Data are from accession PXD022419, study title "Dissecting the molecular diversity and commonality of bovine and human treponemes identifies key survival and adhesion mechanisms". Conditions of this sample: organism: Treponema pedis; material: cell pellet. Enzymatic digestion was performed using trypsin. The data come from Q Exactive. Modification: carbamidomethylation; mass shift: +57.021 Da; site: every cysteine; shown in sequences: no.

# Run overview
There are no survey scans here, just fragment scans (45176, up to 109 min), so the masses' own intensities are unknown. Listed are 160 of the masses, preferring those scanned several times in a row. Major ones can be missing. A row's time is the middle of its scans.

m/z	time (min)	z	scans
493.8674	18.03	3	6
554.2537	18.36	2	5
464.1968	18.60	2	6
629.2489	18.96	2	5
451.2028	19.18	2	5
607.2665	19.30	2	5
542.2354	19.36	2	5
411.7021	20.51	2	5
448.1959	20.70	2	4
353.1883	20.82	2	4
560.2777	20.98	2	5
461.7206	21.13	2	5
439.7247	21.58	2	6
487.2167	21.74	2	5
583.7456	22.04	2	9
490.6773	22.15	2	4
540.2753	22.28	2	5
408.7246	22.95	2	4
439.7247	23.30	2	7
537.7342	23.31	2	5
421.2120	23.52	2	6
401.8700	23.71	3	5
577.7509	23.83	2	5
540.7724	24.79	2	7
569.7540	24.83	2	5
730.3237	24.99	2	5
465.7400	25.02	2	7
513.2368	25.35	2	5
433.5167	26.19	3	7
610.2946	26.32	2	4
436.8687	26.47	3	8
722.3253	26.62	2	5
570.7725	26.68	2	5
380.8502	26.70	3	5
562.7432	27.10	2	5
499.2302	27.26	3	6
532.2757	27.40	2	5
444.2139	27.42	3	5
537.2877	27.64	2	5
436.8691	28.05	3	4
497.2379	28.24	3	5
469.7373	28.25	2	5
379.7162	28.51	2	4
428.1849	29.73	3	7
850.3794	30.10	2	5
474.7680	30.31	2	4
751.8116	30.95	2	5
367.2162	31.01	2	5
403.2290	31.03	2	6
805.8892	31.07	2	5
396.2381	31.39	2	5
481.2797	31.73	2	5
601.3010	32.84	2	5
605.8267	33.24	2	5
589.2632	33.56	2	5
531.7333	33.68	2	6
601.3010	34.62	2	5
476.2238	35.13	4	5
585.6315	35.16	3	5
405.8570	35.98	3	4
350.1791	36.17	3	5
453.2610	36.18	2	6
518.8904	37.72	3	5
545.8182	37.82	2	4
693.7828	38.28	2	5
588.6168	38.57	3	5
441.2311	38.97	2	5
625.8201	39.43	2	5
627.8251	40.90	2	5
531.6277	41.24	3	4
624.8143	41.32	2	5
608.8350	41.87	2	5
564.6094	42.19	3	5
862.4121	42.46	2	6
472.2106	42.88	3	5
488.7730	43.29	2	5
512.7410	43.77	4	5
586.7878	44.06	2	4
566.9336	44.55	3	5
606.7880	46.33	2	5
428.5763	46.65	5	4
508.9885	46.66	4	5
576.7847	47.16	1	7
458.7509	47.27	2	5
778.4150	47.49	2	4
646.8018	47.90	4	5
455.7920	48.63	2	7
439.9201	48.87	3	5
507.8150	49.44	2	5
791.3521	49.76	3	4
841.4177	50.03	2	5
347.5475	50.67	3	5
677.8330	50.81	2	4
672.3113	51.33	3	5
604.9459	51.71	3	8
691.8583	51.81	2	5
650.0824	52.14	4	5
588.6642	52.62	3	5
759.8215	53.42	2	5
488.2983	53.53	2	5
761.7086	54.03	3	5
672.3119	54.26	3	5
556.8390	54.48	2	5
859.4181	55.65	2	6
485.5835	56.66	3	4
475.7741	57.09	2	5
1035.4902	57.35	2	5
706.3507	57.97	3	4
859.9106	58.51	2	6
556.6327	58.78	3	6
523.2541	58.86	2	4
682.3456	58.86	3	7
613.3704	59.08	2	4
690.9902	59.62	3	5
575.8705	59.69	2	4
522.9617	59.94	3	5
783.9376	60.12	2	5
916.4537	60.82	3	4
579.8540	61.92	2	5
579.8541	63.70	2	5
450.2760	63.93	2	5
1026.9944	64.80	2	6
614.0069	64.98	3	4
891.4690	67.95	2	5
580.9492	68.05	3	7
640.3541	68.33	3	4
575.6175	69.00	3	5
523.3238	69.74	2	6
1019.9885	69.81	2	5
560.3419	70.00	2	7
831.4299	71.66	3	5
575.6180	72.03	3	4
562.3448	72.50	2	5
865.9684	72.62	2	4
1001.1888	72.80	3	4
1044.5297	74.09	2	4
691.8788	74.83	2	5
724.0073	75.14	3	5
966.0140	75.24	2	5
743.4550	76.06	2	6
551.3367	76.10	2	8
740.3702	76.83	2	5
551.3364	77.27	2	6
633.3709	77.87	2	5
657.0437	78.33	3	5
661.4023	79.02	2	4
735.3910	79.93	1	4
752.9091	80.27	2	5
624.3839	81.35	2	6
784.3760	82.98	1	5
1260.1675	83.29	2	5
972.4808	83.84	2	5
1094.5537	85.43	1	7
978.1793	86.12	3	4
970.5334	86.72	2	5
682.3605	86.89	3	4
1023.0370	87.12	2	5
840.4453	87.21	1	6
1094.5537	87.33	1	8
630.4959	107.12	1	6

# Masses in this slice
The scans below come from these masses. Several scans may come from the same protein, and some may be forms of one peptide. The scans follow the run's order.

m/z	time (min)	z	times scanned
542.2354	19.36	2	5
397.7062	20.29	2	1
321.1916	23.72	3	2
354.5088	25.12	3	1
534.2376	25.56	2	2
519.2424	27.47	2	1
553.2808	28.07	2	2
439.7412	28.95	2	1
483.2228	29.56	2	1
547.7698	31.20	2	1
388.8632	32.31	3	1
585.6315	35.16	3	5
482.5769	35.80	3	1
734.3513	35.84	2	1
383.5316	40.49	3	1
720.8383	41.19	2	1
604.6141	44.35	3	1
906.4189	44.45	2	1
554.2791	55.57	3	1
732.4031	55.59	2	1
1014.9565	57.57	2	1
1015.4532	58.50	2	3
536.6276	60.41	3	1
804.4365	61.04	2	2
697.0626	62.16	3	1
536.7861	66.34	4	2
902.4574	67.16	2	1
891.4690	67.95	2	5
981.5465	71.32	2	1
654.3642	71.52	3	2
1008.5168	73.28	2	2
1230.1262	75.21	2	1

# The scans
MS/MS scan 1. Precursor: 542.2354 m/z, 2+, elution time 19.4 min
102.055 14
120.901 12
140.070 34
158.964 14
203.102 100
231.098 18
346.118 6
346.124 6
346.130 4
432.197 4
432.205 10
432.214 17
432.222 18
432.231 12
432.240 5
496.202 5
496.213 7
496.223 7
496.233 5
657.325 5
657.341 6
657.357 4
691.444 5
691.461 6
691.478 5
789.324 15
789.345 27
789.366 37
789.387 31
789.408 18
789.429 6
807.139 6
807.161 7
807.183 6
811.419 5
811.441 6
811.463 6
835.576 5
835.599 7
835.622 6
Peptide matches:
1. TEDEISSM[Oxidation]R, 90%
Source protein: DNA-directed RNA polymerase subunit alpha (rpoA, S6A255, Treponema pedis)
Peak assignments: {"102.06": "imm E", "203.10": "a(2)", "231.10": "b(2)", "346.12": "b(3)", "432.22": "y(4)-CH4SO", "496.22": "y(4)"}

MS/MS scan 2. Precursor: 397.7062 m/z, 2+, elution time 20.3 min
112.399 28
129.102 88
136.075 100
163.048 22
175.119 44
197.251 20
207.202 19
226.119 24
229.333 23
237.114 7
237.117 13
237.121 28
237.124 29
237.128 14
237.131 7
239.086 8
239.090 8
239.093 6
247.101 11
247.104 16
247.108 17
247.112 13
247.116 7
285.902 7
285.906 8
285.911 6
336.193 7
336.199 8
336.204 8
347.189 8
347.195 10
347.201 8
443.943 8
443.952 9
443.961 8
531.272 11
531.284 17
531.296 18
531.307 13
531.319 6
Peptide matches: no confident match

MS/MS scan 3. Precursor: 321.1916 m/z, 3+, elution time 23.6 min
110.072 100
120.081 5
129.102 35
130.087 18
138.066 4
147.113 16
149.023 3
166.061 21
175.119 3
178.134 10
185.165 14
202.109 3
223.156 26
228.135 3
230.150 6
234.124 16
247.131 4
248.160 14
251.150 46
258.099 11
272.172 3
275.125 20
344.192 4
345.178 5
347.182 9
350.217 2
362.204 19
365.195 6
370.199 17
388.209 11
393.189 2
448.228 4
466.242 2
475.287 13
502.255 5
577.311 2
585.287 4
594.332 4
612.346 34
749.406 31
Peptide matches:
1. VLHHLNTK, 99%
Source protein: a variant or close relative of Cytoplasmic filament protein A (HMPREF9195_01618, A0AA87TEN0, Treponema medium)
Peak assignments: {"110.07": "imm H", "129.10": "y(1)-H2O", "130.09": "y(1)-NH3", "147.11": "y(1)", "185.17": "a(2)", "223.16": "int(LH-CO)", "228.14": "int(LN)", "230.15": "y(2)-H2O", "247.13": "int(HH-CO)", "248.16": "y(2)", "251.15": "int(LH)", "275.13": "int(HH)", "344.19": "y(3)-H2O", "345.18": "y(3)-NH3", "350.22": "b(3)", "362.20": "y(3)", "365.20": "int(HLN)", "388.21": "int(LHH)", "466.24": "int(HLNT)", "475.29": "y(4)", "502.26": "int(HHLN)", "594.33": "y(5)-H2O", "612.35": "y(5)", "749.41": "y(6)"}

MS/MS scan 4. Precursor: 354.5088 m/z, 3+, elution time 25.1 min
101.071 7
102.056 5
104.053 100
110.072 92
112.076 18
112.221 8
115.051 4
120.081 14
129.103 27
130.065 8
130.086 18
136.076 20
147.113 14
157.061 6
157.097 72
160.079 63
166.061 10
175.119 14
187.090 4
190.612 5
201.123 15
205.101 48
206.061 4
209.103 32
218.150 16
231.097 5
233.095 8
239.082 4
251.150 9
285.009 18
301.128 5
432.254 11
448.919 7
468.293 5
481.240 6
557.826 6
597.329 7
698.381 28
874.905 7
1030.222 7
Peptide matches:
1. MTMTEIHAK, 95%
Source protein: DNA-directed RNA polymerase subunit alpha (rpoA, S6A255, Treponema pedis)
Peak assignments: {"102.06": "imm E", "104.05": "imm M", "110.07": "imm H", "129.10": "y(1)-H2O", "130.09": "y(1)-NH3", "147.11": "y(1)", "201.12": "y(2)-NH3", "205.10": "a(2)", "209.10": "int(HA)", "218.15": "y(2)", "231.10": "int(TE)", "233.10": "b(2)", "251.15": "int(IH)", "468.29": "y(4)", "481.24": "int(TEIH)", "597.33": "y(5)", "698.38": "y(6)"}

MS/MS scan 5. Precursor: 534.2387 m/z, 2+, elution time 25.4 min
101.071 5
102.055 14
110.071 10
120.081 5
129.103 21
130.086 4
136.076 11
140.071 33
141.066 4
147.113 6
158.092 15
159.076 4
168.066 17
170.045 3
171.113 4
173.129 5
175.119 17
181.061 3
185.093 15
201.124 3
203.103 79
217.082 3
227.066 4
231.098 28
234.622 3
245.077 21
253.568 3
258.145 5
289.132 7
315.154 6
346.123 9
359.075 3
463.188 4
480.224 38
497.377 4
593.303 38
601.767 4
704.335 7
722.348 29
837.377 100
Relative to scan 1, this peptide measures about 15.99 Da lighter. Recurring here: that scan's b(2) and b(3). Moved by the same mass: that scan's y(4) to 480.22.
Peptide matches:
1. TEDEISSMR, 99%
Source protein: DNA-directed RNA polymerase subunit alpha (rpoA, S6A255, Treponema pedis)
Peak assignments: {"102.06": "imm E", "158.09": "y(1)-NH3", "173.13": "int(IS-CO)", "175.12": "y(1)", "201.12": "int(IS)", "203.10": "a(2)", "217.08": "int(ED-CO)", "227.07": "int(ED-H2O)", "231.10": "b(2)", "245.08": "int(ED)", "289.13": "y(2)-NH3", "346.12": "b(3)", "480.22": "y(4)", "593.30": "y(5)", "704.34": "y(6)-H2O", "722.35": "y(6)", "837.38": "y(7)"}

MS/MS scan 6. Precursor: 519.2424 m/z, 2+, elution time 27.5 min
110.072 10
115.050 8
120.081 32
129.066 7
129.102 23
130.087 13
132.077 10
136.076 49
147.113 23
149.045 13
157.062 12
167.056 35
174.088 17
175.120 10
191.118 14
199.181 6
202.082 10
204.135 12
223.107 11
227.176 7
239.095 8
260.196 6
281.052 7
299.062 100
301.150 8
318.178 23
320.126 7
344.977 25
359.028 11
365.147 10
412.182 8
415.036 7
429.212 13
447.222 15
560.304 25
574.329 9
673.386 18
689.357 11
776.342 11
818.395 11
Peptide matches:
1. NCLDM[Oxidation]AGIK, 90%
Source protein: DNA-directed RNA polymerase subunit alpha (rpoA, S6A255, Treponema pedis)
Peak assignments: {"129.10": "y(1)-H2O", "130.09": "y(1)-NH3", "147.11": "y(1)", "260.20": "y(2)"}
Probable co-eluting peptide: NSYLIENGK [z=2] - b(2) 202.08, y(2) 204.14, y(3) 318.18, b(3) 365.15, y(4) 447.22, y(5) 560.30, y(6) 673.39

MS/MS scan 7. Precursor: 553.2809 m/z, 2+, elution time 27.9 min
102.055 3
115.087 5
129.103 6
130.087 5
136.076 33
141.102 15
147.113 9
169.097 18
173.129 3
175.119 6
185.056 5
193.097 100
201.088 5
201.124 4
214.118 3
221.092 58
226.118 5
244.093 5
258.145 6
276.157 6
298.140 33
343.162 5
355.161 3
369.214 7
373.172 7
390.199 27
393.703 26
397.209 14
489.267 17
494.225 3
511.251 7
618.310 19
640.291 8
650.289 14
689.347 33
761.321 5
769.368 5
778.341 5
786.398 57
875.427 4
Peptide matches:
1. GYVPAEVNEK, 99%
Source protein: DNA-directed RNA polymerase subunit alpha (rpoA, S6A255, Treponema pedis)
Peak assignments: {"102.06": "imm E", "129.10": "y(1)-H2O", "130.09": "y(1)-NH3", "136.08": "imm Y", "141.10": "int(PA-CO)", "147.11": "y(1)", "169.10": "int(PA)", "193.10": "a(2)", "201.09": "int(AE)", "214.12": "int(VN)", "221.09": "b(2)", "244.09": "int(NE)", "258.15": "y(2)-H2O", "276.16": "y(2)", "298.14": "int(PAE)", "343.16": "int(EVN)", "373.17": "y(3)-NH3", "390.20": "y(3)", "393.70": "y(7)++", "397.21": "int(VPAE)", "489.27": "y(4)", "511.25": "int(PAEVN)", "618.31": "y(5)", "640.29": "int(PAEVNE)", "689.35": "y(6)", "769.37": "y(7)-NH3", "786.40": "y(7)"}

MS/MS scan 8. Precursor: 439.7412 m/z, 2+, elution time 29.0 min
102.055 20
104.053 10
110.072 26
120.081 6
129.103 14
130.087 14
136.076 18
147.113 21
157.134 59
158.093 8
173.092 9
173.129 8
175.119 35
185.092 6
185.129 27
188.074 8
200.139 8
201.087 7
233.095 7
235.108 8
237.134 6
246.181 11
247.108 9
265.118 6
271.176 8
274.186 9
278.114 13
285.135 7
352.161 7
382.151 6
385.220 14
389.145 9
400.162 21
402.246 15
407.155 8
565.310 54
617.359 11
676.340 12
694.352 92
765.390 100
Peptide matches:
1. LAEYNLR, 99%
Source protein: DNA-directed RNA polymerase subunit alpha (rpoA, S6A255, Treponema pedis)
Peak assignments: {"102.06": "imm E", "136.08": "imm Y", "157.13": "a(2)", "158.09": "y(1)-NH3", "173.09": "int(AE-CO)", "175.12": "y(1)", "185.13": "b(2)", "201.09": "int(AE)", "271.18": "y(2)-NH3", "278.11": "int(YN)", "385.22": "y(3)-NH3", "389.15": "int(EYN-H2O)", "402.25": "y(3)", "407.16": "int(EYN)", "565.31": "y(4)", "676.34": "y(5)-H2O", "694.35": "y(5)", "765.39": "y(6)"}

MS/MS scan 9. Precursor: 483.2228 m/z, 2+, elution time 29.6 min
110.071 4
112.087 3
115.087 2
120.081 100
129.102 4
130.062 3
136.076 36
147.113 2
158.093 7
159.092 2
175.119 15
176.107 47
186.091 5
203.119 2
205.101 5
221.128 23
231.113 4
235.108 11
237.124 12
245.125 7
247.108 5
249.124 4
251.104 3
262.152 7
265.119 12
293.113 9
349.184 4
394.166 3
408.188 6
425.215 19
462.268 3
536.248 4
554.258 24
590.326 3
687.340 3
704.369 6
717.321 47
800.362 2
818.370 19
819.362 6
Peptide matches: no confident match

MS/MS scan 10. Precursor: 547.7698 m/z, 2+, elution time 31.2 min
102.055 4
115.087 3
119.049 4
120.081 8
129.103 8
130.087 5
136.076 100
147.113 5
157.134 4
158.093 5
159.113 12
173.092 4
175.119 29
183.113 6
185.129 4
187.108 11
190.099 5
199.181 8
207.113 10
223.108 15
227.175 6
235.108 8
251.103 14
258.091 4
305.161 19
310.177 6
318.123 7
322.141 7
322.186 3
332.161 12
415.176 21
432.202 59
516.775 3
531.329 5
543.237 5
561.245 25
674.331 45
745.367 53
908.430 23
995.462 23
Peptide matches:
1. VSYAIEPCR, 99%
Source protein: DNA-directed RNA polymerase subunit alpha (rpoA, S6A255, Treponema pedis)
Peak assignments: {"102.06": "imm E", "136.08": "imm Y", "157.13": "int(AI-CO)", "158.09": "y(1)-NH3", "159.11": "a(2)", "175.12": "y(1)", "185.13": "int(AI)", "187.11": "b(2)", "207.11": "int(YA-CO)", "223.11": "int(SY-CO)", "235.11": "int(YA)", "251.10": "int(SY)", "258.09": "int(PC)", "318.12": "y(2)-NH3", "322.14": "int(SYA)", "332.16": "b(3)-H2O", "415.18": "y(3)-NH3", "432.20": "y(3)", "543.24": "y(4)-H2O", "561.25": "y(4)", "674.33": "y(5)", "745.37": "y(6)", "908.43": "y(7)", "995.46": "y(8)"}

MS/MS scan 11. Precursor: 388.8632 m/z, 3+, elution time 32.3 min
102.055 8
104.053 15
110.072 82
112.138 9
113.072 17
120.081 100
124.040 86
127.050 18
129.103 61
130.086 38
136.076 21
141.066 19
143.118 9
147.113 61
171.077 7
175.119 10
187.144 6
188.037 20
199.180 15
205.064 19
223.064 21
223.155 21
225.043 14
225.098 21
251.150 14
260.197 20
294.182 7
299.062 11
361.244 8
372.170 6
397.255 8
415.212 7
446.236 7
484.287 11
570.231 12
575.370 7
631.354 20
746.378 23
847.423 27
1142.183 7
Peptide matches:
1. LGM[Oxidation]TDFSHLK, 99%
Source protein: DNA-directed RNA polymerase subunit alpha (rpoA, S6A255, Treponema pedis)
Peak assignments: {"104.05": "imm M", "110.07": "imm H", "120.08": "imm F", "129.10": "y(1)-H2O", "130.09": "y(1)-NH3", "143.12": "a(2)", "147.11": "y(1)", "205.06": "int(GM[Oxidation])", "223.16": "int(HL-CO)", "225.10": "int(SH)", "251.15": "int(HL)", "260.20": "y(2)", "397.26": "y(3)", "415.21": "y(7)-H2O++", "484.29": "y(4)", "631.35": "y(5)", "746.38": "y(6)", "847.42": "y(7)"}

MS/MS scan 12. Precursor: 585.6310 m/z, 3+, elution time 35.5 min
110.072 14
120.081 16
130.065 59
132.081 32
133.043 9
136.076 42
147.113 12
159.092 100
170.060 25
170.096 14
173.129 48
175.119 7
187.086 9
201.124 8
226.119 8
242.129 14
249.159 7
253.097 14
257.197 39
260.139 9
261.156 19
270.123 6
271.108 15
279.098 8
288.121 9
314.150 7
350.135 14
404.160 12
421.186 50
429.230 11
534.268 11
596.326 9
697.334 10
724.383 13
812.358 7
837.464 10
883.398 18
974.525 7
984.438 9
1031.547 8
Peptide matches:
1. SIVNM[Oxidation]YGHLQGHVQR, 99%
Source protein: Cytoplasmic filament protein A (HMPREF9195_01618, A0AA87TEN0, Treponema medium)
Peak assignments: {"110.07": "imm H", "136.08": "imm Y", "173.13": "a(2)", "175.12": "y(1)", "201.12": "b(2)", "596.33": "y(5)", "724.38": "y(6)", "837.46": "y(7)", "974.53": "y(8)", "1031.55": "y(9)"}
Probable co-eluting peptide: WTADYICNK [z=2] - y(1) 147.11, y(2) 261.16, y(3) 421.19, y(4) 534.27, y(5) 697.33, y(6) 812.36, y(7) 883.40, y(8) 984.44

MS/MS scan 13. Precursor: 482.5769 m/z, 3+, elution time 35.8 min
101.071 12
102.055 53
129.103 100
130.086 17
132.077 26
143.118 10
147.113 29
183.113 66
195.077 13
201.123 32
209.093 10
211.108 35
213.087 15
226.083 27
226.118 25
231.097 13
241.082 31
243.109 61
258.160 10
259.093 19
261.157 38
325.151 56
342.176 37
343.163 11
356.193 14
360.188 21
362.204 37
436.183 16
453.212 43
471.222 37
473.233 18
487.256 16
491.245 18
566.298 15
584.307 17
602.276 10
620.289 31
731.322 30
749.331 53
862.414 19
Peptide matches:
1. EVNQLIEEETNK, 99%
Source protein: Cytoplasmic filament protein A (HMPREF9195_01618, A0AA87TEN0, Treponema medium)
Peak assignments: {"101.07": "imm Q", "102.06": "a(1)", "129.10": "y(1)-H2O", "130.09": "y(1)-NH3", "147.11": "y(1)", "201.12": "a(2)", "211.11": "b(2)-H2O", "213.09": "int(ET-H2O)", "231.10": "int(ET)", "241.08": "int(EE-H2O)", "243.11": "int(NQ)", "259.09": "int(EE)", "261.16": "y(2)", "325.15": "b(3)-H2O", "342.18": "int(VNQ)", "343.16": "b(3)", "356.19": "int(NQL)", "362.20": "y(3)", "453.21": "b(4)-H2O", "471.22": "b(4)", "473.23": "y(4)-H2O", "491.25": "y(4)", "566.30": "b(5)-H2O", "584.31": "b(5)", "602.28": "y(5)-H2O", "620.29": "y(5)", "731.32": "y(6)-H2O", "749.33": "y(6)", "862.41": "y(7)"}

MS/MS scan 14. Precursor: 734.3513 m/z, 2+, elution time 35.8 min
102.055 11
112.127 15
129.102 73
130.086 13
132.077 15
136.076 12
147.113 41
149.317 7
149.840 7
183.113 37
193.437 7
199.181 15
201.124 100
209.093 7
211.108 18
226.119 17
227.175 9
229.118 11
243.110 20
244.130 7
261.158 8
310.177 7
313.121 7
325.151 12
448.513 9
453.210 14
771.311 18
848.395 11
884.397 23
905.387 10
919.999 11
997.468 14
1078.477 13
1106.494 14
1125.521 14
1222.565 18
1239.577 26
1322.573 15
Compared with scan 13, the neutral mass is about 21.98 Da heavier. Recurring here: that scan's y(1) and y(2). Moved by the same mass: scan 13's y(6) to 771.31, y(7) to 884.40.
Peptide matches:
1. EVNQLIEEETNK, carrying a sodium ion in place of a proton (+21.982 Da) at an undetermined site, 90%
Source protein: Cytoplasmic filament protein A (HMPREF9195_01618, A0AA87TEN0, Treponema medium)
Peak assignments: {"102.06": "a(1)", "129.10": "y(1)-H2O", "130.09": "y(1)-NH3", "147.11": "y(1)", "199.18": "int(LI-CO)", "201.12": "a(2)", "211.11": "b(2)-H2O", "227.18": "int(LI)", "229.12": "b(2)", "243.11": "int(NQ)", "244.13": "y(2)-NH3", "261.16": "y(2)", "325.15": "b(3)-H2O", "453.21": "b(4)-H2O", "771.31": "y(6)", "884.40": "y(7)", "997.47": "y(8)", "1106.49": "b(9)", "1239.58": "y(10)"}

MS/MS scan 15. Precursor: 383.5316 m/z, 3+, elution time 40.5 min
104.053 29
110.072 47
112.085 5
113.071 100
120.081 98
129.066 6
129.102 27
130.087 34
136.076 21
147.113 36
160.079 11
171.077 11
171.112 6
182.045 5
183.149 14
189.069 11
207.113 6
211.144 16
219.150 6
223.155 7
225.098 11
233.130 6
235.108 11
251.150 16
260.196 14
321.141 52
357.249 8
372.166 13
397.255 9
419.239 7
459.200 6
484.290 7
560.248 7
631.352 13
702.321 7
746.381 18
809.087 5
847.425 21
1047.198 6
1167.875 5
Relative to scan 11, the neutral mass is about 15.99 Da lighter. Recurring here: scan 11's y(1), y(2), y(3), y(4), y(5), y(6) and y(7).
Peptide matches:
1. LGMTDFSHLK, 99%
Source protein: DNA-directed RNA polymerase subunit alpha (rpoA, S6A255, Treponema pedis)
Peak assignments: {"104.05": "imm M", "110.07": "imm H", "120.08": "imm F", "129.10": "y(1)-H2O", "130.09": "y(1)-NH3", "147.11": "y(1)", "171.11": "b(2)", "189.07": "int(GM)", "207.11": "int(FS-CO)", "223.16": "int(HL-CO)", "225.10": "int(SH)", "235.11": "int(FS)", "251.15": "int(HL)", "260.20": "y(2)", "372.17": "int(FSH)", "397.26": "y(3)", "484.29": "y(4)", "631.35": "y(5)", "746.38": "y(6)", "847.43": "y(7)"}

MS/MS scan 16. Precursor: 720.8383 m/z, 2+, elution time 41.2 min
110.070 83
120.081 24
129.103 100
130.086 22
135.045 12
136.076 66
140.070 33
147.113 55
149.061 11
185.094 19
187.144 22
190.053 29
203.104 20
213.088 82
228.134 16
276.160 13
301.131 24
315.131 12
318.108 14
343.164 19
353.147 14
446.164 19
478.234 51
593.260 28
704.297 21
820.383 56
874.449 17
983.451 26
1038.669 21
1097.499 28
Peptide matches:
1. ETINYVQDAMEK, 99%
Source protein: RNA polymerase sigma-24 factor (TPE_0771, S5ZL20, Treponema pedis)
Peak assignments: {"129.10": "y(1)-H2O", "130.09": "y(1)-NH3", "136.08": "imm Y", "147.11": "y(1)", "203.10": "a(2)", "213.09": "b(2)-H2O", "228.13": "int(IN)", "276.16": "y(2)", "315.13": "int(QDA)", "343.16": "int(VQD)", "478.23": "y(4)", "593.26": "y(5)", "704.30": "y(6)-NH3", "820.38": "y(7)", "983.45": "y(8)", "1097.50": "y(9)"}

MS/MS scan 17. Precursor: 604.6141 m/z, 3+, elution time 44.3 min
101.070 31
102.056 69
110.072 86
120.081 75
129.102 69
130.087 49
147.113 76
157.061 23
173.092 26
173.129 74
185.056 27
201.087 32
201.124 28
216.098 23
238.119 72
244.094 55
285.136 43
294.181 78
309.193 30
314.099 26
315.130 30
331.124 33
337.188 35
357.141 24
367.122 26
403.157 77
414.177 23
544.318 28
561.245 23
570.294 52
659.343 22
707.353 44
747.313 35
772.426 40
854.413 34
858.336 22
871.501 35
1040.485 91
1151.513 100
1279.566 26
Peptide matches:
1. LSNEAEQGEFHFEFK, 99%
Source protein: DNA-directed RNA polymerase subunit alpha (rpoA, S6A255, Treponema pedis)
Peak assignments: {"101.07": "imm Q", "102.06": "imm E", "110.07": "imm H", "120.08": "imm F", "129.10": "y(1)-H2O", "130.09": "y(1)-NH3", "147.11": "y(1)", "173.09": "int(EA-CO)", "173.13": "a(2)", "201.09": "int(EA)", "201.12": "b(2)", "216.10": "int(NE-CO)", "244.09": "int(NE)", "285.14": "int(FH)", "294.18": "y(2)", "315.13": "int(NEA)", "331.12": "int(SNE)", "414.18": "int(EFH)", "561.25": "int(EFHF)", "570.29": "y(4)", "707.35": "y(5)", "854.41": "y(6)", "1040.49": "y(8)", "1151.51": "y(9)-NH3", "1279.57": "y(10)-H2O"}

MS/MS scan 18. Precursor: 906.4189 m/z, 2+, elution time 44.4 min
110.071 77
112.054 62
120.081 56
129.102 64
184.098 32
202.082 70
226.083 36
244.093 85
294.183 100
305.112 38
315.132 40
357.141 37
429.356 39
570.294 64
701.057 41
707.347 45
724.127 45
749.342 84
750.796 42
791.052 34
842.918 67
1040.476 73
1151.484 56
Same neutral mass as scan 17, at another charge and at about the same time. The peaks in common include scan 17's y(2), y(4), y(5) and y(8).
Peptide matches:
1. LSNEAEQGEFHFEFK, 90%
Source protein: DNA-directed RNA polymerase subunit alpha (rpoA, S6A255, Treponema pedis)
Peak assignments: {"110.07": "imm H", "120.08": "imm F", "129.10": "y(1)-H2O", "294.18": "y(2)", "315.13": "int(NEA)", "570.29": "y(4)", "707.35": "y(5)", "749.34": "y(12)++", "1040.48": "y(8)"}

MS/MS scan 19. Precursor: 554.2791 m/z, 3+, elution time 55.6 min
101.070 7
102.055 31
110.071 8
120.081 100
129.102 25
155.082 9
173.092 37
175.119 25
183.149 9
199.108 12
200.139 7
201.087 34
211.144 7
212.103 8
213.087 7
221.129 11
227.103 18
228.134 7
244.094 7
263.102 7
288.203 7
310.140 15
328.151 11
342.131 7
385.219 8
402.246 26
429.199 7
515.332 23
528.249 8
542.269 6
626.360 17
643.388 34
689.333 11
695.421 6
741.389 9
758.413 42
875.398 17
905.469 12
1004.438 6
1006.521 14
Peptide matches:
1. AEIDPETFDQLNIR, 99%
Source protein: Cytoplasmic filament protein A (HMPREF9195_01618, A0AA87TEN0, Treponema medium)
Peak assignments: {"101.07": "imm Q", "102.06": "imm E", "120.08": "imm F", "173.09": "a(2)", "175.12": "y(1)", "199.11": "int(PE-CO)", "200.14": "int(LN-CO)", "201.09": "b(2)", "213.09": "int(DP)", "227.10": "int(PE)", "228.13": "int(LN)", "244.09": "int(DQ)", "263.10": "int(FD)", "288.20": "y(2)", "310.14": "int(PET-H2O)", "328.15": "int(PET)", "342.13": "int(DPE)", "385.22": "y(3)-NH3", "402.25": "y(3)", "429.20": "b(4)", "515.33": "y(4)", "626.36": "y(5)-NH3", "643.39": "y(5)", "741.39": "y(6)-NH3", "758.41": "y(6)", "1006.52": "y(8)"}

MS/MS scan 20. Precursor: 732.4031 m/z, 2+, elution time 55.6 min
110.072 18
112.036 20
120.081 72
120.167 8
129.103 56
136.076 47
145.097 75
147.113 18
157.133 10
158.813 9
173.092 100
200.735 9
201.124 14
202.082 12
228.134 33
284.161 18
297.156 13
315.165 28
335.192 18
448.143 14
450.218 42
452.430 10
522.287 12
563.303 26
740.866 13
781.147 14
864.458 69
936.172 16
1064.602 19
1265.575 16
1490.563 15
Peptide matches:
1. TAINSLTSILDTSK, 50%
2. TAINSITSILDTSK, 50%
The sequence fits with Ile and with Leu.
Source protein: Cytoplasmic filament protein A (HMPREF9195_01618, A0AA87TEN0, Treponema medium)
Peak assignments, taking the likeliest candidate: {"129.10": "y(1)-H2O", "145.10": "a(2)", "147.11": "y(1)", "173.09": "b(2)", "201.12": "int(SL)", "202.08": "int(NS)", "228.13": "int(IN)", "297.16": "int(INS-H2O)", "315.17": "int(INS)", "335.19": "y(3)", "450.22": "y(4)", "563.30": "y(5)", "864.46": "y(8)"}

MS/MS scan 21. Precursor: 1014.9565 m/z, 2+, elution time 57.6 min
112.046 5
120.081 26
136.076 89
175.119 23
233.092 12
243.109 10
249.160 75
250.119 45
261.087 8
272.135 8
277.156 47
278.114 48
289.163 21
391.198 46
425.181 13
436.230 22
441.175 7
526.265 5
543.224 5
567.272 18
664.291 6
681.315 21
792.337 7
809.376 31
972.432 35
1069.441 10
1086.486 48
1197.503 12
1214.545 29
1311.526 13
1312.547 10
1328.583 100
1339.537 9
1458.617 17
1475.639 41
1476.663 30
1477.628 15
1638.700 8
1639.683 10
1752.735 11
Peptide matches:
1. LYNYFNQNYQNMFNR, 99%
Source protein: Cytoplasmic filament protein A (HMPREF9195_01618, A0AA87TEN0, Treponema medium)
Peak assignments: {"120.08": "imm F", "136.08": "imm Y", "175.12": "y(1)", "243.11": "int(NQ)", "249.16": "a(2)", "250.12": "int(YN-CO)", "272.14": "y(2)-NH3", "277.16": "b(2)", "278.11": "int(YN)", "289.16": "y(2)", "391.20": "b(3)", "425.18": "int(NYF)", "436.23": "y(3)", "441.18": "int(YNY)", "567.27": "y(4)", "664.29": "y(5)-NH3", "681.32": "y(5)", "792.34": "y(6)-NH3", "809.38": "y(6)", "972.43": "y(7)", "1069.44": "y(8)-NH3", "1086.49": "y(8)", "1197.50": "y(9)-NH3", "1214.55": "y(9)", "1328.58": "y(10)", "1458.62": "y(11)-NH3", "1475.64": "y(11)", "1638.70": "y(12)", "1752.74": "y(13)"}

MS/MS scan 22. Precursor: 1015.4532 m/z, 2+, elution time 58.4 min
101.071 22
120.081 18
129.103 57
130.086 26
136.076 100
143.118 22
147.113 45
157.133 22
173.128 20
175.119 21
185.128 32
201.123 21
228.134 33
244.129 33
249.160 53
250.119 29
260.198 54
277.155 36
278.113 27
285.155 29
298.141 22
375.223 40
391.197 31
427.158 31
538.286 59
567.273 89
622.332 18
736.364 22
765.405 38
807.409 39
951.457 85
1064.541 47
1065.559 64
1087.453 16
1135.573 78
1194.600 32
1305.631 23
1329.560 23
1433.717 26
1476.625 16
Against scan 21, the neutral mass is about 0.99 Da heavier. Shared peaks include scan 21's b(2), b(3), y(1) and y(4). Moved by the same mass: scan 21's y(10) to 1329.56, y(11) to 1476.63.
Peptide matches:
1. LYNYFNQNYQN[Deamidated]MFNR, 85%
2. LYNYFNQN[Deamidated]YQNMFNR, 10%
The doubt is over which residue is modified.
Source protein: Cytoplasmic filament protein A (HMPREF9195_01618, A0AA87TEN0, Treponema medium)
Peak assignments, taking the likeliest candidate: {"101.07": "imm Q", "120.08": "imm F", "136.08": "imm Y", "175.12": "y(1)", "249.16": "a(2)", "277.16": "b(2)", "391.20": "b(3)", "567.27": "y(4)", "1087.45": "y(8)", "1329.56": "y(10)", "1476.63": "y(11)"}

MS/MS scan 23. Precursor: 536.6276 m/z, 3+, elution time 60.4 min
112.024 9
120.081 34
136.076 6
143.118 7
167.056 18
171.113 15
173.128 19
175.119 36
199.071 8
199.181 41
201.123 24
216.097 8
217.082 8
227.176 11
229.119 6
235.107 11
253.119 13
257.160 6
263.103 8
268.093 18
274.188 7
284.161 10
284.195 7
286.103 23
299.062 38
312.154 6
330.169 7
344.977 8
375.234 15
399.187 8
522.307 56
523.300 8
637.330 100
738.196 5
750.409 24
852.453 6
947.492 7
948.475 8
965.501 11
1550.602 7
Peptide matches:
1. LLDTSINTLDFTVR, 99%
Source protein: DNA-directed RNA polymerase subunit alpha (rpoA, S6A255, Treponema pedis)
Peak assignments: {"120.08": "imm F", "173.13": "int(SI-CO)", "175.12": "y(1)", "199.07": "int(DT-H2O)", "199.18": "a(2)", "201.12": "int(SI)", "216.10": "int(NT)", "217.08": "int(DT)", "227.18": "b(2)", "229.12": "int(LD)", "235.11": "int(DF-CO)", "257.16": "y(2)-NH3", "263.10": "int(DF)", "274.19": "y(2)", "375.23": "y(3)", "522.31": "y(4)", "637.33": "y(5)", "750.41": "y(6)", "947.49": "y(8)-H2O", "948.48": "y(8)-NH3", "965.50": "y(8)"}

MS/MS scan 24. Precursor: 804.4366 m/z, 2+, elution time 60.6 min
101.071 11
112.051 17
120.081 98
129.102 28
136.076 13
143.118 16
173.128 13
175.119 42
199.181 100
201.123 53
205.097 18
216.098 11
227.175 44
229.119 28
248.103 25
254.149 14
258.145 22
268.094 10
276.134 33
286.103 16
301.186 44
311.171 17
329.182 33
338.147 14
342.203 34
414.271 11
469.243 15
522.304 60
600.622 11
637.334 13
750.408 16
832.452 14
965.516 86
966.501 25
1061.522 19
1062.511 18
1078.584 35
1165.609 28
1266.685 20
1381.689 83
Same neutral mass as scan 23, at another charge and at about the same time. Shared peaks include scan 23's b(2), y(1), y(4), y(5), y(6) and y(8).
Peptide matches:
1. LLDTSINTLDFTVR, 99%
Source protein: DNA-directed RNA polymerase subunit alpha (rpoA, S6A255, Treponema pedis)
Peak assignments: {"120.08": "imm F", "173.13": "int(SI-CO)", "175.12": "y(1)", "199.18": "a(2)", "201.12": "int(SI)", "216.10": "int(NT)", "227.18": "b(2)", "229.12": "int(LD)", "311.17": "int(INT-H2O)", "329.18": "int(INT)", "342.20": "b(3)", "522.30": "y(4)", "637.33": "y(5)", "750.41": "y(6)", "965.52": "y(8)", "1078.58": "y(9)", "1165.61": "y(10)", "1266.69": "y(11)", "1381.69": "y(12)"}

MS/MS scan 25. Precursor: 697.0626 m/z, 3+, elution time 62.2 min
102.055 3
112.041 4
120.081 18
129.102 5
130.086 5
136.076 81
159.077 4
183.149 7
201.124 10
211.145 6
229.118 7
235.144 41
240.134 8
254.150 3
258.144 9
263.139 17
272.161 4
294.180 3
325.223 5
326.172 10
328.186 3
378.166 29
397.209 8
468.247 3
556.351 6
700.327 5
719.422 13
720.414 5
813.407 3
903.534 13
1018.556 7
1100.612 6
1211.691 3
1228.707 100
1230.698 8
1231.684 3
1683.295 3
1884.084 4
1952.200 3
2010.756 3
Peptide matches:
1. YVDIVGTIPLDAIYGPVRK, 90%
Source protein: DNA-directed RNA polymerase subunit alpha (rpoA, S6A255, Treponema pedis)
Peak assignments: {"129.10": "y(1)-H2O", "130.09": "y(1)-NH3", "136.08": "imm Y", "159.08": "int(GT)", "183.15": "int(IP-CO)", "201.12": "int(DI-CO)", "211.15": "int(IP)", "229.12": "int(DI)", "235.14": "a(2)", "240.13": "int(VGT-H2O)", "254.15": "int(GPV)", "258.14": "int(VGT)", "263.14": "b(2)", "272.16": "int(GTI)", "326.17": "int(PLD)", "328.19": "int(VDI)", "378.17": "b(3)", "397.21": "int(PLDA)", "556.35": "y(5)", "719.42": "y(6)", "903.53": "y(8)", "1018.56": "y(9)", "1211.69": "y(11)-NH3", "1228.71": "y(11)"}

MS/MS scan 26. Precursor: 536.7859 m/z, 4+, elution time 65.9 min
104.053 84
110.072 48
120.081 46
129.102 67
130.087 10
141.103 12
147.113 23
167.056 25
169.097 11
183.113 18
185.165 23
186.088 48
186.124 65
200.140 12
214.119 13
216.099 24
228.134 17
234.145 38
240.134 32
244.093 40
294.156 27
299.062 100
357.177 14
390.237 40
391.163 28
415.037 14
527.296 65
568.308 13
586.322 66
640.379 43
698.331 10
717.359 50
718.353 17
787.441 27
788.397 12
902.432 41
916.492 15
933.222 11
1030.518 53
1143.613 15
Peptide matches:
1. KATLDGMANVLNEFLHGVSK, 99%
Source protein: Cytoplasmic filament protein A (HMPREF9195_01618, A0AA87TEN0, Treponema medium)
Peak assignments: {"104.05": "imm M", "110.07": "imm H", "120.08": "imm F", "129.10": "y(1)-H2O", "130.09": "y(1)-NH3", "147.11": "y(1)", "183.11": "b(2)-NH3", "186.09": "int(AN)", "186.12": "int(NV-CO)", "200.14": "b(2)", "214.12": "int(NV)", "216.10": "int(NE-CO)", "228.13": "int(LN)", "234.15": "y(2)", "244.09": "int(NE)", "294.16": "int(HGV)", "357.18": "int(LNE)", "390.24": "y(4)", "391.16": "int(NEF)", "527.30": "y(5)", "568.31": "b(6)-H2O", "586.32": "b(6)", "640.38": "y(6)", "717.36": "b(7)", "787.44": "y(7)", "788.40": "b(8)", "902.43": "b(9)", "916.49": "y(8)", "1030.52": "y(9)", "1143.61": "y(10)"}

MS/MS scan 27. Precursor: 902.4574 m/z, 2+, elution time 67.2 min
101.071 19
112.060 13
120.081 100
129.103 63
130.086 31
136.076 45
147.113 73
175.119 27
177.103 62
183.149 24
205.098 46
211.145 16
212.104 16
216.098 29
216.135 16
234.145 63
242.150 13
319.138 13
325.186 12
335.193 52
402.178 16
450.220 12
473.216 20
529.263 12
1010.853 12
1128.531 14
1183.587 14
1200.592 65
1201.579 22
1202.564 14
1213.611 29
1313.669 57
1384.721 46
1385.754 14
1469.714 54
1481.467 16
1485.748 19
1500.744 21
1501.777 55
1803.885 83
Peptide matches: no peptide assigned

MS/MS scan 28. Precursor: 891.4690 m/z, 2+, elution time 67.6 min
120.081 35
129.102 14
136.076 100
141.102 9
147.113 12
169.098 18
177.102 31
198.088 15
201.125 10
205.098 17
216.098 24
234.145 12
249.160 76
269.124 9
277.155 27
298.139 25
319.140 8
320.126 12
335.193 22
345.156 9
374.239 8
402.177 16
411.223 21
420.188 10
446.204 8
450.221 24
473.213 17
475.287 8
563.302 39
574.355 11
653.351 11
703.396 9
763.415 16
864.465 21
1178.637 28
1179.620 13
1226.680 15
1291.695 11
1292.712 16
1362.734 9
Peptide matches:
1. GFNTAINSLTSILDTSK, 50%
2. GFNTAINSITSILDTSK, 50%
The sequence fits with Ile and with Leu.
Source protein: Cytoplasmic filament protein A (HMPREF9195_01618, A0AA87TEN0, Treponema medium)
Peak assignments, taking the likeliest candidate: {"120.08": "imm F", "129.10": "y(1)-H2O", "147.11": "y(1)", "177.10": "a(2)", "198.09": "int(NT-H2O)", "201.13": "int(SL)", "205.10": "b(2)", "216.10": "int(NT)", "234.15": "y(2)", "319.14": "b(3)", "335.19": "y(3)", "402.18": "b(4)-H2O", "420.19": "b(4)", "450.22": "y(4)", "473.21": "b(5)-H2O", "563.30": "y(5)", "763.42": "y(7)", "864.47": "y(8)", "1178.64": "y(11)", "1291.70": "y(12)", "1362.73": "y(13)"}

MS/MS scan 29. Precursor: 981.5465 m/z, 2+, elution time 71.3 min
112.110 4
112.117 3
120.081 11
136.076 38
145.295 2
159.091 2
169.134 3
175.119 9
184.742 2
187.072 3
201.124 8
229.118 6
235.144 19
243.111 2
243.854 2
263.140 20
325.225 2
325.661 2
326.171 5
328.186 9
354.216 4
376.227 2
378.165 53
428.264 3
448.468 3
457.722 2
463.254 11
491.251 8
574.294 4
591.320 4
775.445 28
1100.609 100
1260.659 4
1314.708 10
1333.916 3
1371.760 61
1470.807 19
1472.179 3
Peptide matches:
1. YVDIVGTIPLDAIYGPVR as its M+1 isotope, 99%
Source protein: DNA-directed RNA polymerase subunit alpha (rpoA, S6A255, Treponema pedis)
Peak assignments: {"136.08": "imm Y", "175.12": "y(1)", "187.07": "int(DA)", "201.12": "int(DI-CO)", "229.12": "int(DI)", "235.14": "a(2)", "263.14": "b(2)", "326.17": "int(PLD)", "328.19": "int(VDI)", "354.22": "y(3)-NH3", "378.17": "b(3)", "428.26": "y(4)", "463.25": "a(4)", "491.25": "b(4)", "574.29": "y(5)-NH3", "591.32": "y(5)", "775.45": "y(7)", "1100.61": "y(10)", "1371.76": "y(13)"}

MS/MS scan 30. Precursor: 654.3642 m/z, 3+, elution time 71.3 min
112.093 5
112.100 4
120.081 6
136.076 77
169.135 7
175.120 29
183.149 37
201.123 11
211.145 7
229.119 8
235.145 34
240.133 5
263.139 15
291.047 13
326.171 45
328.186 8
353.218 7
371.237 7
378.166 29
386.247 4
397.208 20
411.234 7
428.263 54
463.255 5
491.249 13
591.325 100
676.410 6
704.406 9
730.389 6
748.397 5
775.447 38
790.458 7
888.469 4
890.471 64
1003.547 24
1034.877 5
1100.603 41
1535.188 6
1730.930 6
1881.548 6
Compared with scan 25, this peptide measures about 128.10 Da lighter. The peaks in common include scan 25's b(2) and b(3). Shifted by that mass: that scan's y(5) to 428.26 (y(4) here), y(6) to 591.33 (y(5) here), y(8) to 775.45 (y(7) here), y(9) to 890.47 (y(8) here), y(11) to 1100.60 (y(10) here).
Peptide matches:
1. YVDIVGTIPLDAIYGPVR, 99%
Source protein: DNA-directed RNA polymerase subunit alpha (rpoA, S6A255, Treponema pedis)
Peak assignments: {"136.08": "imm Y", "175.12": "y(1)", "183.15": "int(IP-CO)", "201.12": "int(DI-CO)", "211.15": "int(IP)", "229.12": "int(DI)", "235.15": "a(2)", "263.14": "b(2)", "326.17": "int(PLD)", "328.19": "int(VDI)", "371.24": "y(3)", "378.17": "b(3)", "397.21": "int(PLDA)", "411.23": "y(4)-NH3", "428.26": "y(4)", "463.26": "a(4)", "491.25": "b(4)", "591.33": "y(5)", "704.41": "y(6)", "730.39": "b(7)-H2O", "748.40": "b(7)", "775.45": "y(7)", "890.47": "y(8)", "1003.55": "y(9)", "1100.60": "y(10)"}

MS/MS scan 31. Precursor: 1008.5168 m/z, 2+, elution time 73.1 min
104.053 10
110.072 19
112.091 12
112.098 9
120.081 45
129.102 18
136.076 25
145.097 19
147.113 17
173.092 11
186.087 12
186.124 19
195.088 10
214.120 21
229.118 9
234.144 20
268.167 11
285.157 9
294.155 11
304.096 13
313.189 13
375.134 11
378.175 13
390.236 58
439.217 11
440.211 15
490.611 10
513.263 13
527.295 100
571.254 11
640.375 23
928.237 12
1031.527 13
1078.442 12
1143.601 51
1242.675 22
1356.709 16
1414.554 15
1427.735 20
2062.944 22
Compared with scan 26, this peptide measures about 128.10 Da lighter. Recurring here: that scan's y(1), y(2), y(4), y(5), y(6) and y(10).
Peptide matches:
1. ATLDGMANVLNEFLHGVSK, 99%
Source protein: Cytoplasmic filament protein A (HMPREF9195_01618, A0AA87TEN0, Treponema medium)
Peak assignments: {"104.05": "imm M", "110.07": "imm H", "120.08": "imm F", "129.10": "y(1)-H2O", "145.10": "a(2)", "147.11": "y(1)", "173.09": "b(2)", "186.09": "int(AN)", "186.12": "int(NV-CO)", "195.09": "int(HG)", "214.12": "int(NV)", "229.12": "int(LD)", "234.14": "y(2)", "268.17": "b(3)-H2O", "285.16": "int(ANV)", "294.16": "int(HGV)", "304.10": "int(DGM)", "375.13": "int(DGMA)", "390.24": "y(4)", "440.21": "b(5)-H2O", "527.30": "y(5)", "571.25": "b(6)-H2O", "640.38": "y(6)", "1143.60": "y(10)", "1242.68": "y(11)", "1356.71": "y(12)"}

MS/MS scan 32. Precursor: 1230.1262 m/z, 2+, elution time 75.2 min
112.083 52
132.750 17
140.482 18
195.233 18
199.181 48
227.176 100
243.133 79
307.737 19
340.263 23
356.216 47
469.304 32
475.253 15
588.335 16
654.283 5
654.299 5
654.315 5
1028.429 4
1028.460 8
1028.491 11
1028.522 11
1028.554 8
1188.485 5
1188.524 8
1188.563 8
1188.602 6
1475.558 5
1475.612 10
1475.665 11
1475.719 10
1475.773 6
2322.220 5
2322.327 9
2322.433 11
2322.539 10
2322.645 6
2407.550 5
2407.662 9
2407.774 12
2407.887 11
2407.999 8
Peptide matches:
1. LILEIWTDSTVCPEDVLGEAAK, 90%
Source protein: DNA-directed RNA polymerase subunit alpha (rpoA, S6A255, Treponema pedis)
Peak assignments: {"199.18": "a(2)", "227.18": "b(2)", "340.26": "b(3)", "356.22": "int(ILE)", "469.30": "b(4)", "475.25": "y(5)", "588.34": "y(6)", "1028.52": "y(10)", "1188.56": "y(11)", "1475.72": "y(14)"}

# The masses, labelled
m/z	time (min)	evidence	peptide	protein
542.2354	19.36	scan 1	TEDEISSM[Oxidation]R	rpoA
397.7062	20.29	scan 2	unlabelled	-
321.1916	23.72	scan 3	VLHHLNTK	a variant or close relative of Cytoplasmic filament protein A (A0AA87TEN0)
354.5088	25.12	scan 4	MTMTEIHAK	rpoA
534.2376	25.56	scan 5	TEDEISSMR	rpoA
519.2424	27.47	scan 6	NCLDM[Oxidation]AGIK	rpoA
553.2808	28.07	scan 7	GYVPAEVNEK	rpoA
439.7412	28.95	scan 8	LAEYNLR	rpoA
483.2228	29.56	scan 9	unlabelled	-
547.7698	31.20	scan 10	VSYAIEPCR	rpoA
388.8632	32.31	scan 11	LGM[Oxidation]TDFSHLK	rpoA
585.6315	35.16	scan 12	SIVNM[Oxidation]YGHLQGHVQR	Cytoplasmic filament protein A (A0AA87TEN0)
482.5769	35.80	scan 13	EVNQLIEEETNK	Cytoplasmic filament protein A (A0AA87TEN0)
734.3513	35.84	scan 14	EVNQLIEEETNK plus a sodium ion in place of a proton (+21.982 Da), site not determined	Cytoplasmic filament protein A (A0AA87TEN0)
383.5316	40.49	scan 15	LGMTDFSHLK	rpoA
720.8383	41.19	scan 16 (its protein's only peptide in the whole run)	ETINYVQDAMEK	RNA polymerase sigma-24 factor (S5ZL20) (rests on one peptide)
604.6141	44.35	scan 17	LSNEAEQGEFHFEFK	rpoA
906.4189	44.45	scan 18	LSNEAEQGEFHFEFK	rpoA
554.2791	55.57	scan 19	AEIDPETFDQLNIR	Cytoplasmic filament protein A (A0AA87TEN0)
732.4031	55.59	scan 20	TAINSLTSILDTSK (I or L uncertain)	Cytoplasmic filament protein A (A0AA87TEN0)
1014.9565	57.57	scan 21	LYNYFNQNYQNMFNR	Cytoplasmic filament protein A (A0AA87TEN0)
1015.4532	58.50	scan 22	LYNYFNQNYQN[Deamidated]MFNR (site uncertain)	Cytoplasmic filament protein A (A0AA87TEN0)
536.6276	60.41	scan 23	LLDTSINTLDFTVR	rpoA
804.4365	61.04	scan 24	LLDTSINTLDFTVR	rpoA
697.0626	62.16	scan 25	YVDIVGTIPLDAIYGPVRK	rpoA
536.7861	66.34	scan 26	KATLDGMANVLNEFLHGVSK	Cytoplasmic filament protein A (A0AA87TEN0)
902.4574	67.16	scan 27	unlabelled	-
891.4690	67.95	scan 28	GFNTAINSLTSILDTSK (I or L uncertain)	Cytoplasmic filament protein A (A0AA87TEN0)
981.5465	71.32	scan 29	YVDIVGTIPLDAIYGPVR as its M+1 isotope	rpoA
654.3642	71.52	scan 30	YVDIVGTIPLDAIYGPVR	rpoA
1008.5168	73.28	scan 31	ATLDGMANVLNEFLHGVSK	Cytoplasmic filament protein A (A0AA87TEN0)
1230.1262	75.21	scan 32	LILEIWTDSTVCPEDVLGEAAK	rpoA

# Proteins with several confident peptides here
- Scans 1, 4, 5, 6, 7, 8, 10, 11, 15, 17, 18, 23, 24, 25, 29, 30 and 32: 12 peptides of DNA-directed RNA polymerase subunit alpha (rpoA, S6A255, Treponema pedis). These scans cover residues 105-119, 164-201, 211-232, 265-278, 281-289, 298-306 and 311-336 of its 351 residues.
- Scans 3, 12, 13, 14, 19, 20, 21, 22, 26, 28 and 31: 9 peptides of Cytoplasmic filament protein A (HMPREF9195_01618, A0AA87TEN0, Treponema medium) or of its close relatives.